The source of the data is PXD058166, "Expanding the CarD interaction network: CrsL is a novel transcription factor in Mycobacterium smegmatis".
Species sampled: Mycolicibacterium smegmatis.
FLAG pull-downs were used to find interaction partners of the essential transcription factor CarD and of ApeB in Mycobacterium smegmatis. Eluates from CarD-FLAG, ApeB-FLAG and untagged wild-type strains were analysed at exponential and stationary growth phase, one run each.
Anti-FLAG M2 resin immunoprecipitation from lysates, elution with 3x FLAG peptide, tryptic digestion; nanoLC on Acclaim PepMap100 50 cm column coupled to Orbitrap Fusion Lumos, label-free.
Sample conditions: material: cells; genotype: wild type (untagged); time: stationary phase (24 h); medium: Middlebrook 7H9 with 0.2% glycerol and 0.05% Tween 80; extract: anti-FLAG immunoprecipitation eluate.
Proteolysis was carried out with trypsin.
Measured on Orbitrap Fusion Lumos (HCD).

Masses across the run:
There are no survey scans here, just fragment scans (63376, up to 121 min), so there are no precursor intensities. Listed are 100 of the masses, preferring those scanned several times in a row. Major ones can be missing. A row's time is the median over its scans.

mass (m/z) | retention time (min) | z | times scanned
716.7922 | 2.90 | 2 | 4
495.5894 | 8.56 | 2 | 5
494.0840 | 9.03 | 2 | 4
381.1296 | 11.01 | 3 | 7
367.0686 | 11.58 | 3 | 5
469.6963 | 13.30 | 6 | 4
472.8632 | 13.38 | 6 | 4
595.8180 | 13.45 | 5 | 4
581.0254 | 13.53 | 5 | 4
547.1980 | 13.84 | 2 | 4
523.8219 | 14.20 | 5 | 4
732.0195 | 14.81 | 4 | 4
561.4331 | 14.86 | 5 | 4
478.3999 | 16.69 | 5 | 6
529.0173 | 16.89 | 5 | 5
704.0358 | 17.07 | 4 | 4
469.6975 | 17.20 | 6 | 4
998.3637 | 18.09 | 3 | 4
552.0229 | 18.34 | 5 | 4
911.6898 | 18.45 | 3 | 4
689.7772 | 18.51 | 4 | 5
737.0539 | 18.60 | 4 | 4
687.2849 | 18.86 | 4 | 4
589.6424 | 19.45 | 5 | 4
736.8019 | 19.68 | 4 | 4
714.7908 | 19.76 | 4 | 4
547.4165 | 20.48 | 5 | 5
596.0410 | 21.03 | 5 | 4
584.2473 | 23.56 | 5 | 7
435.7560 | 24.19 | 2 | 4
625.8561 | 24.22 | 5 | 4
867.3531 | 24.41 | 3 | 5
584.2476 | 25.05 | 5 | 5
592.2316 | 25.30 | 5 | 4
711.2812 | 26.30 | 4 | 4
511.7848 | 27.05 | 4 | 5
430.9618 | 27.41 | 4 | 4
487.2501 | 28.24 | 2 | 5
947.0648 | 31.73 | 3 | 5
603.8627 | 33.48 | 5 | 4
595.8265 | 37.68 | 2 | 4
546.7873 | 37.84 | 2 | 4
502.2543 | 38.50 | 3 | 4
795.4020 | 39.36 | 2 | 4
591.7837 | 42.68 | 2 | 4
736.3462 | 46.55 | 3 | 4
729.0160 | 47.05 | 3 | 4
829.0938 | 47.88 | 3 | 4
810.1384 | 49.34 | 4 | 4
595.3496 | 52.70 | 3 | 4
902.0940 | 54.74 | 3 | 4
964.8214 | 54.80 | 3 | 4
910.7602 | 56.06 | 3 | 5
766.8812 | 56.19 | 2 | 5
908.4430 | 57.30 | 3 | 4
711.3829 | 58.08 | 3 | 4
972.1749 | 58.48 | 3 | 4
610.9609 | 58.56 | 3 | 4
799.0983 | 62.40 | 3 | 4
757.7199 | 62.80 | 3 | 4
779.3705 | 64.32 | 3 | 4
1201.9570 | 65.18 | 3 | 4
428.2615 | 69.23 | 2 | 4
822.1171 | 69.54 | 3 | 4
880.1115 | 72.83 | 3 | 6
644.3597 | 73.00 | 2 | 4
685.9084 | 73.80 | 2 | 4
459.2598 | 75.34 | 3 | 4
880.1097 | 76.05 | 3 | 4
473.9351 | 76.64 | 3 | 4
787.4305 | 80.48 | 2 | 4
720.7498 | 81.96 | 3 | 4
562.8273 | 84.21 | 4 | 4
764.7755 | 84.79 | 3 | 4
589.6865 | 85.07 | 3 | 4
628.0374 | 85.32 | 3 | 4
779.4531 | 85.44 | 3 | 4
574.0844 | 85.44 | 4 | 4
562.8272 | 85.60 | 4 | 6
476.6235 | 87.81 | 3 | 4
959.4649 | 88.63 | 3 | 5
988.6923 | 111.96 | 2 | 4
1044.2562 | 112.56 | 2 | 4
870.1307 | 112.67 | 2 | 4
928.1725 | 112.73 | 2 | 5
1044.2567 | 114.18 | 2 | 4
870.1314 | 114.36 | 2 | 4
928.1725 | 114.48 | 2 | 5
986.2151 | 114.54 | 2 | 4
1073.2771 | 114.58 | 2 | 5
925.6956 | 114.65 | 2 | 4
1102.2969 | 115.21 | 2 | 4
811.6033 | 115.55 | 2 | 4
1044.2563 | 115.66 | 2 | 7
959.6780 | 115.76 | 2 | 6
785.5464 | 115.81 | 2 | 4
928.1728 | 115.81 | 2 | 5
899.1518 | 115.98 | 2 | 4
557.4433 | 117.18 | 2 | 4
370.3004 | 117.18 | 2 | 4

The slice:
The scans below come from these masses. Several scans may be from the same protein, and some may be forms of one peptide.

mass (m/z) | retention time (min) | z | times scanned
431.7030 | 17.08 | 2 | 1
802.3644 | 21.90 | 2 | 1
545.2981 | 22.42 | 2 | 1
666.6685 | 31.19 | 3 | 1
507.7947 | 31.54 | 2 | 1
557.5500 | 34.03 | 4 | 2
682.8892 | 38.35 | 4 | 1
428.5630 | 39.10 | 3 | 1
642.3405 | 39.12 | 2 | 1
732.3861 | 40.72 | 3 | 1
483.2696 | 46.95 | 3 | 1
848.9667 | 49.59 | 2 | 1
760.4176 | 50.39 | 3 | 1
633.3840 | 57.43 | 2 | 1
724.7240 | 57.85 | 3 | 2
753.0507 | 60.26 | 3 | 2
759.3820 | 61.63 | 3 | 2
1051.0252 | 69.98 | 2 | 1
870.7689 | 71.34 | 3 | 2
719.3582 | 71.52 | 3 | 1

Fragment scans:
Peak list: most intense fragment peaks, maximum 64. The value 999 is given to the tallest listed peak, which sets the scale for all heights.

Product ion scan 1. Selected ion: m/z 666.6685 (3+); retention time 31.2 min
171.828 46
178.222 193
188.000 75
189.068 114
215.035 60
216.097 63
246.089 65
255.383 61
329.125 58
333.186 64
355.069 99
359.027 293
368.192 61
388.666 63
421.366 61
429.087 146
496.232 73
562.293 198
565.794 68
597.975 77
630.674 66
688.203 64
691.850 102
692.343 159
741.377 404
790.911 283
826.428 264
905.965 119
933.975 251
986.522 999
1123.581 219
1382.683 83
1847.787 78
Peptide matches:
1) MGGTAVVMQHPESQVLGTR (high)
Peak labels: b2 = 189.068; internal-SQ = 216.097; b3 = 246.089; b4-18 = 329.125; y3 = 333.186; internal-VMQH = 496.232; y10^2 = 562.293; y13^2 = 741.377; y14^2 = 790.911; y15^2 = 826.428; y18^2 = 933.975; y9 = 986.522; y10 = 1123.581; y12 = 1382.683

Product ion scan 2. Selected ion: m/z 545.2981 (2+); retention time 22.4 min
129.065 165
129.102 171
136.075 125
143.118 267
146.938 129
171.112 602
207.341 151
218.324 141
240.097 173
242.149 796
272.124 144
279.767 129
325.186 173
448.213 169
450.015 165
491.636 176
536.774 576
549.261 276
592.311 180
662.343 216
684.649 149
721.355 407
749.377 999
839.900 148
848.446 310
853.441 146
Peptide matches:
1) VAAVSLTGSER (high)
Peak labels: a2 = 143.118; b2 = 171.112; b3 = 242.149; y4 = 448.213; y5 = 549.261; y6 = 662.343; y7 = 749.377; y8 = 848.446

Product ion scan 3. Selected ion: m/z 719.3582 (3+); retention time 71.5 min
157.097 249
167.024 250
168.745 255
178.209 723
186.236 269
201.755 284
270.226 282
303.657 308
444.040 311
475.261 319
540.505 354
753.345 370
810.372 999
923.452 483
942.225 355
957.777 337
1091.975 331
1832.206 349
Peptide matches:
1) YDAELEQALSIIGYDTAGAR (low)
Peak labels: y5 = 475.261; y7 = 753.345; y8 = 810.372; y9 = 923.452

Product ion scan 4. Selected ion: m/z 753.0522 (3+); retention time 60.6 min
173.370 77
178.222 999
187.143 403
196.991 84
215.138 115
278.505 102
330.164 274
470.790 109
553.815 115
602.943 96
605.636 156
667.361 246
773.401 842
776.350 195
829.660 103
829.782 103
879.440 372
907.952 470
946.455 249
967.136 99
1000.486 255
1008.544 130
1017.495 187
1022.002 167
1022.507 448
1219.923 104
Peptide matches:
1) TIDLGPDPDGEGDLFATLVRR (fairly high)
Peak labels: a2 = 187.143; b2 = 215.138; b3 = 330.164; y12^2 = 667.361; y14^2 = 773.401; y16^2 = 879.440; y17^2 = 907.952; y19^2 = 1022.002

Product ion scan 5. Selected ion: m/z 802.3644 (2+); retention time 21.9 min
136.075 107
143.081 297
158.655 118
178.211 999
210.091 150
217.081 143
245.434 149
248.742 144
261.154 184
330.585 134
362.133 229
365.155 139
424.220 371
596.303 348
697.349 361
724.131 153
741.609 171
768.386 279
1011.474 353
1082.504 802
Peptide matches:
1) AAESYADQATATYNK (high)
Peak labels: imm. Y = 136.075; b2 = 143.081; internal-ES = 217.081; y2 = 261.154; y3 = 424.220; y5 = 596.303; y6 = 697.349; y7 = 768.386; y9 = 1011.474; y10 = 1082.504

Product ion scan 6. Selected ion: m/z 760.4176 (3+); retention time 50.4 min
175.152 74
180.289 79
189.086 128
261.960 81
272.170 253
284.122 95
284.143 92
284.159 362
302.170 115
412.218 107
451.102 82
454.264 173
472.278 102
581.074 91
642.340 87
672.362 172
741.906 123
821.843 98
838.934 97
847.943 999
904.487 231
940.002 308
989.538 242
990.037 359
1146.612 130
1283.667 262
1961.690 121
Peptide matches:
1) STIVAIPDAKHDVFLSLAEPR (high)
Peak labels: b2 = 189.086; y2 = 272.170; internal-PDA = 284.122; b3-18 = 284.159; b3 = 302.170; internal-PDAK = 412.218; b5-18 = 454.264; b5 = 472.278; y11^2 = 642.340; y6 = 672.362; y13^2 = 741.906; y15-18^2 = 838.934; b16^2 = 847.943; b17^2 = 904.487; b18^2 = 940.002; y18^2 = 989.538; y18^2+i = 990.037; y10 = 1146.612; y11 = 1283.667

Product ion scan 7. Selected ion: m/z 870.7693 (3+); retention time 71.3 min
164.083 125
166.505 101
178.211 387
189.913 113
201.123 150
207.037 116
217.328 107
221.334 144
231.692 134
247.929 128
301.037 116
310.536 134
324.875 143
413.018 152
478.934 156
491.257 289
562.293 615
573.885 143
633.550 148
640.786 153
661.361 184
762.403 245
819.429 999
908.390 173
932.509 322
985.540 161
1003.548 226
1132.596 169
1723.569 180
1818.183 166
Peptide matches:
1) VETYTDQAVELTQEALGTVASQTR (fairly high)
Peak labels: a2 = 201.123; y4 = 491.257; y5 = 562.293; y6 = 661.361; y7 = 762.403; y8 = 819.429; b8 = 908.390; y9 = 932.509; y10-18 = 985.540; y10 = 1003.548; y11 = 1132.596

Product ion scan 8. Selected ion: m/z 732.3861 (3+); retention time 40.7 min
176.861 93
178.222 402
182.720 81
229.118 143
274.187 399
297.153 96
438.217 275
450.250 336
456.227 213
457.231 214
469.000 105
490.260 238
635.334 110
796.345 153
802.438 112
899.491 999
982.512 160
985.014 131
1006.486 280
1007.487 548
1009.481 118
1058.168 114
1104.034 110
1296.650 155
Peptide matches:
1) LDSPPEHGPIGPVPAQLTDVR (fairly high)
Peak labels: b2 = 229.118; y2 = 274.187; internal-PAQ = 297.153; y8^2 = 450.250; y4 = 490.260; y7 = 802.438; y8 = 899.491; b13 = 1296.650

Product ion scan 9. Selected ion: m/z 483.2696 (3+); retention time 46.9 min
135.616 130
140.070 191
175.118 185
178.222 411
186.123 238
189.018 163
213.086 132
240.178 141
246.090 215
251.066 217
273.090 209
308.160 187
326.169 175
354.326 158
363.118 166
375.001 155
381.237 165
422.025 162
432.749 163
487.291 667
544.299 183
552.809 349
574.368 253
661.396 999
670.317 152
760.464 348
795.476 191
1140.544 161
Peptide matches:
1) ETLMNVVSGLTKR (high)
Peak labels: y1 = 175.118; b2-18 = 213.086; internal-MN = 246.090; b3-18 = 326.169; y9^2 = 487.291; y10-17^2 = 544.299; y10^2 = 552.809; y5 = 574.368; y6 = 661.396; b6-18 = 670.317; y7 = 760.464

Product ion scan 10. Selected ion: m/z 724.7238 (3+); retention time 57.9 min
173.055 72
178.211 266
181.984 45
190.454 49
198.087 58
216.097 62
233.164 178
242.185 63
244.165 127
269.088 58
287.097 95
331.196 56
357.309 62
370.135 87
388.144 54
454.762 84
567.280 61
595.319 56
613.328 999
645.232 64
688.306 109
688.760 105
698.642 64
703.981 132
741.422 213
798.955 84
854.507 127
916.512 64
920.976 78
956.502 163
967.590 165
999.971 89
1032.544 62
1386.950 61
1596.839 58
Peptide matches:
1) FLADEPIELLDGEGSAVIKR (low)
Peak labels: a2 = 233.164; y14-18^2 = 741.422; y15^2 = 798.955; y9 = 916.512; y17^2 = 920.976; y18^2 = 956.502

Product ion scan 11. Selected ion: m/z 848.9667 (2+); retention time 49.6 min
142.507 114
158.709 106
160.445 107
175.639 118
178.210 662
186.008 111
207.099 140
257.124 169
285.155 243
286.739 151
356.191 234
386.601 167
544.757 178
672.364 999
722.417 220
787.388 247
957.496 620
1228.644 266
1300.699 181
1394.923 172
Peptide matches:
1) VNAALATVGLDPTLGER (fairly high)
Peak labels: internal-NAA = 257.124; b3 = 285.155; b4 = 356.191; y6 = 672.364; b8-18 = 722.417; y7 = 787.388; y9 = 957.496; y12 = 1228.644

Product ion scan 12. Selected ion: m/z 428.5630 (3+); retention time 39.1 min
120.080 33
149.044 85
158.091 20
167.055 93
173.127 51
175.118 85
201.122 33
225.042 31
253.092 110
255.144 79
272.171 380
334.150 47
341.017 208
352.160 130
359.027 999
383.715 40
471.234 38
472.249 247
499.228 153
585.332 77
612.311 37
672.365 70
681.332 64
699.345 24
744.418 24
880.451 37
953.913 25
Peptide matches:
1) HDVFLSLAEPR (high)
Peak labels: imm. F = 120.080; y1-17 = 158.091; internal-LS-28 = 173.127; y1 = 175.118; internal-LS = 201.122; b2 = 253.092; y2-17 = 255.144; y2 = 272.171; b3-18 = 334.150; b3 = 352.160; a4 = 471.234; y4 = 472.249; b4 = 499.228; y5 = 585.332; b5 = 612.311; y6 = 672.365; b6-18 = 681.332; b6 = 699.345

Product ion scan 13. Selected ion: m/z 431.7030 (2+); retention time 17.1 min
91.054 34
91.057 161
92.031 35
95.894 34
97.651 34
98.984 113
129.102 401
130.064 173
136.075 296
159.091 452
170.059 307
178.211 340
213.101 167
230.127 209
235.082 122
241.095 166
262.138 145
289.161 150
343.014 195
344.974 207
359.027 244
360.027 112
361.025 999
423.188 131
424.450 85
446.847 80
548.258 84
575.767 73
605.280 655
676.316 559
Peptide matches:
1) WAGC(+57.02)VGGR (high)
Peak labels: imm. W = 159.091; a2 = 230.127; y3 = 289.161; parent-17^2 = 423.188; y5 = 548.258; y6 = 605.280; y7 = 676.316

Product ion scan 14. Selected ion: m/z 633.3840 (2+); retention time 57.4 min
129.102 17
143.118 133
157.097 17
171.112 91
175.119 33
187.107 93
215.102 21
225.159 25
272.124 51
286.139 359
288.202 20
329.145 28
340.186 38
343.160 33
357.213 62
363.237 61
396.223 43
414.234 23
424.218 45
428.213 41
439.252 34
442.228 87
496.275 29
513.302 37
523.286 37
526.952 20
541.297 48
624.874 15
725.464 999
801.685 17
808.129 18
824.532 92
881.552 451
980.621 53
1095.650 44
Peptide matches:
1) GLDVGVPNLILR (high)
Peak labels: internal-VG-28 = 129.102; a2 = 143.118; internal-VG = 157.097; b2 = 171.112; y1 = 175.119; internal-DV-28 = 187.107; internal-DV = 215.102; internal-DVG = 272.124; b3 = 286.139; y2 = 288.202; y6^2 = 363.237; a5 = 414.234; b5-18 = 424.218; b5 = 442.228; a6 = 513.302; b6-18 = 523.286; b6 = 541.297; parent-17^2 = 624.874; y6 = 725.464; y7 = 824.532; y8 = 881.552; y9 = 980.621; y10 = 1095.650

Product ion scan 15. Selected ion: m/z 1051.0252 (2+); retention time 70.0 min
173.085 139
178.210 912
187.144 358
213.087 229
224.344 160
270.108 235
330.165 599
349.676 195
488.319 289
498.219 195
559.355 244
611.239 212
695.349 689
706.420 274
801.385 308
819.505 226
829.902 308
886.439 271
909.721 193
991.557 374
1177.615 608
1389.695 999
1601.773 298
Compared with scan 4, the neutral mass is about 156.10 Da lighter. The peaks in common include scan 4's b3. Shifted by that mass, divided by the ion's charge: scan 4's y14^2 to 695.349 (y13^2 here), y16^2 to 801.385 (y15^2 here), y17^2 to 829.902 (y16^2 here).
Peptide matches:
1) TIDLGPDPDGEGDLFATLVR (high)
Peak labels: a2 = 187.144; internal-PD = 213.087; internal-GPD = 270.108; b3 = 330.165; y4 = 488.319; y5 = 559.355; y13^2 = 695.349; y6 = 706.420; y15^2 = 801.385; y7 = 819.505; y16^2 = 829.902; y17^2 = 886.439; y9 = 991.557; y11 = 1177.615; y13 = 1389.695; y15 = 1601.773

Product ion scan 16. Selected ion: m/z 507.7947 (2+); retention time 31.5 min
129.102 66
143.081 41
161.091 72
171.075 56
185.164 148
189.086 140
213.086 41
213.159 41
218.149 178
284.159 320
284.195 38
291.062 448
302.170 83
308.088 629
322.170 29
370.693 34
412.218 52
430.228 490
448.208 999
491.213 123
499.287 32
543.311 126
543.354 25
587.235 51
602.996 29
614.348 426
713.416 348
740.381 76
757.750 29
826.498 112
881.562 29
Peptide matches:
1) STIVAIPDAK (high)
Peak labels: y1-18 = 129.102; a2 = 161.091; b2-18 = 171.075; internal-IV-28 = 185.164; b2 = 189.086; internal-PD = 213.086; internal-IV = 213.159; y2 = 218.149; b3-18 = 284.159; internal-IVA = 284.195; b3 = 302.170; y4-18 = 412.218; y4 = 430.228; y5 = 543.311; y6 = 614.348; y7 = 713.416; y8 = 826.498

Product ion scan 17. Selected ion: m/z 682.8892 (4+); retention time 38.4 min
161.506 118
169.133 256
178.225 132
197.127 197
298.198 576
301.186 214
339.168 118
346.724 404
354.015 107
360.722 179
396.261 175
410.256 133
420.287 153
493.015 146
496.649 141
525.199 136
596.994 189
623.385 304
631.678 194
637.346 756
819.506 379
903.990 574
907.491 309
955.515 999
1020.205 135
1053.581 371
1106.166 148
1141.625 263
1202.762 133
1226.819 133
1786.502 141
Peptide matches:
1) IGKQPVPVPSGVDVTINGQNLSVKGPK (low)
Peak labels: internal-PV-28 = 169.133; internal-PV = 197.127; y3 = 301.186; b7^2 = 360.722; b8^2 = 410.256; b6 = 623.385; y19^3 = 637.346; b8 = 819.506; y19^2 = 955.515; y21^2 = 1053.581; y11 = 1141.625

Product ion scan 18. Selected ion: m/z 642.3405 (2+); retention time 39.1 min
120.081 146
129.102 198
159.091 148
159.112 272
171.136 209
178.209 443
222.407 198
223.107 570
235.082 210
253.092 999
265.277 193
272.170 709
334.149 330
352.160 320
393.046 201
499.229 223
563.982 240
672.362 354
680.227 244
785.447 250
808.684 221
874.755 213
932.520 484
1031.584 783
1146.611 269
The same neutral mass as scan 12, in a different charge state and at about the same time. The peaks in common include that scan's b2, b3, b4, y2 and y6.
Peptide matches:
1) HDVFLSLAEPR (high)
Peak labels: imm. F = 120.081; b2-18 = 235.082; b2 = 253.092; y2 = 272.170; b3-18 = 334.149; b3 = 352.160; b4 = 499.229; y6 = 672.362; y7 = 785.447; y8 = 932.520; y9 = 1031.584; y10 = 1146.611

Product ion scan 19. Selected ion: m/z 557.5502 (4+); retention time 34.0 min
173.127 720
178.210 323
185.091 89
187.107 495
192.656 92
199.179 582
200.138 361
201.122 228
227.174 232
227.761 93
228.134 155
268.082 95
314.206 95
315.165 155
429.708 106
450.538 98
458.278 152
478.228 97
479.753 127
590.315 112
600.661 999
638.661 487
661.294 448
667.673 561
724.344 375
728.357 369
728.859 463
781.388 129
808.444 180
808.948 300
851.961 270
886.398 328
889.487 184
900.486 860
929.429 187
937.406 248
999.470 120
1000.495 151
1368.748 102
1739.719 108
Peptide matches:
1) LLSPQKLPEGVKFEPADC(+57.02)AK (fairly high)
Peak labels: a2 = 199.179; y2-18 = 200.138; y2-17 = 201.122; b2 = 227.174; b3 = 314.206; y17^3 = 638.661; y6 = 661.294; y18^3 = 667.673; y13^2 = 724.344; y8 = 937.406

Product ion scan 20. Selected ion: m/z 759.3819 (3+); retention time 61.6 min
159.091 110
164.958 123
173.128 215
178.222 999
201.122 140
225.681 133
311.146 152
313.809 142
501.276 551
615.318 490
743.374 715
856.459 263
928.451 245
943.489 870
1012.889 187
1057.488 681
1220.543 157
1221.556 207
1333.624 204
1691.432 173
Peptide matches:
1) ELDRWLDEYLSLQNPTQR (fairly high)
Peak labels: imm. W = 159.091; internal-LS-28 = 173.128; internal-LS = 201.122; y4 = 501.276; y5 = 615.318; y6 = 743.374; y7 = 856.459; b7 = 928.451; y8 = 943.489; b8 = 1057.488; b9 = 1220.543; b9+i = 1221.556; b10 = 1333.624

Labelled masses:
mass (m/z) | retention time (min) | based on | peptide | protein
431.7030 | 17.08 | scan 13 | WAGC(+57.02)VGGR | Serine aminopeptidase S33 domain-containing protein (I7FJU5)
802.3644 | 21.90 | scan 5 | AAESYADQATATYNK | HBHA-like protein (Q3I5Q7)
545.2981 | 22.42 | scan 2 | VAAVSLTGSER | [NADP+] succinate-semialdehyde dehydrogenase (A0R678)
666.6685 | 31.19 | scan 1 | MGGTAVVMQHPESQVLGTR | Transmembrane ATP-binding protein ABC transporter (I7FHG3)
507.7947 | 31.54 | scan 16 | STIVAIPDAK | Serine aminopeptidase S33 domain-containing protein (I7FJU5)
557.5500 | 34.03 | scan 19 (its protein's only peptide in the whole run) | LLSPQKLPEGVKFEPADC(+57.02)AK | DUF5642 domain-containing protein (I7GFC5) (rests on one peptide)
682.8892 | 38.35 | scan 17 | IGKQPVPVPSGVDVTINGQNLSVKGPK (uncertain) | rplF, if the peptide is right
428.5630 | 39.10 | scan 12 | HDVFLSLAEPR | Serine aminopeptidase S33 domain-containing protein (I7FJU5)
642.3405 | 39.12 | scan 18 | HDVFLSLAEPR | Serine aminopeptidase S33 domain-containing protein (I7FJU5)
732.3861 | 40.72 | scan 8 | LDSPPEHGPIGPVPAQLTDVR | Transmembrane ATP-binding protein ABC transporter (I7FHG3)
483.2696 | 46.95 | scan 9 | ETLMNVVSGLTKR | Transmembrane ATP-binding protein ABC transporter (I7FHG3)
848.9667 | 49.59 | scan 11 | VNAALATVGLDPTLGER | Transmembrane ATP-binding protein ABC transporter (I7FHG3)
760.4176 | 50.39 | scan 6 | STIVAIPDAKHDVFLSLAEPR | Serine aminopeptidase S33 domain-containing protein (I7FJU5)
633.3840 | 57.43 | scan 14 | GLDVGVPNLILR | Serine aminopeptidase S33 domain-containing protein (I7FJU5)
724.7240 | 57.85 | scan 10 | FLADEPIELLDGEGSAVIKR (uncertain) | [NADP+] succinate-semialdehyde dehydrogenase (A0R678), if the peptide is right
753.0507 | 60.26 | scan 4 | TIDLGPDPDGEGDLFATLVRR | Serine aminopeptidase S33 domain-containing protein (I7FJU5)
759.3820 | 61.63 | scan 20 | ELDRWLDEYLSLQNPTQR | Serine aminopeptidase S33 domain-containing protein (I7FJU5)
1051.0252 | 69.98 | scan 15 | TIDLGPDPDGEGDLFATLVR | Serine aminopeptidase S33 domain-containing protein (I7FJU5)
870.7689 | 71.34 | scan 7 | VETYTDQAVELTQEALGTVASQTR | HBHA-like protein (Q3I5Q7)
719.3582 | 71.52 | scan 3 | YDAELEQALSIIGYDTAGAR (uncertain) | Serine aminopeptidase S33 domain-containing protein (I7FJU5), if the peptide is right

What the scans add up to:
- Scans 1, 8, 9 and 11: 4 peptides of Transmembrane ATP-binding protein ABC transporter (MSMEI_4360, I7FHG3). These scans cover residues 252-272, 334-352, 425-437 and 603-619 of its 713 residues.
- Scans 4, 6, 12, 13, 14, 15, 16, 18 and 20: 8 peptides of Serine aminopeptidase S33 domain-containing protein (MSMEI_2550, I7FJU5). These scans cover residues 61-81, 288-299, 328-356 and 362-379 of its 384 residues. Scan 3 may belong here too.
- Scans 5 and 7: 2 peptides of HBHA-like protein (MSMEG_0919, Q3I5Q7). These scans cover residues 94-108 and 133-156 of its 232 residues.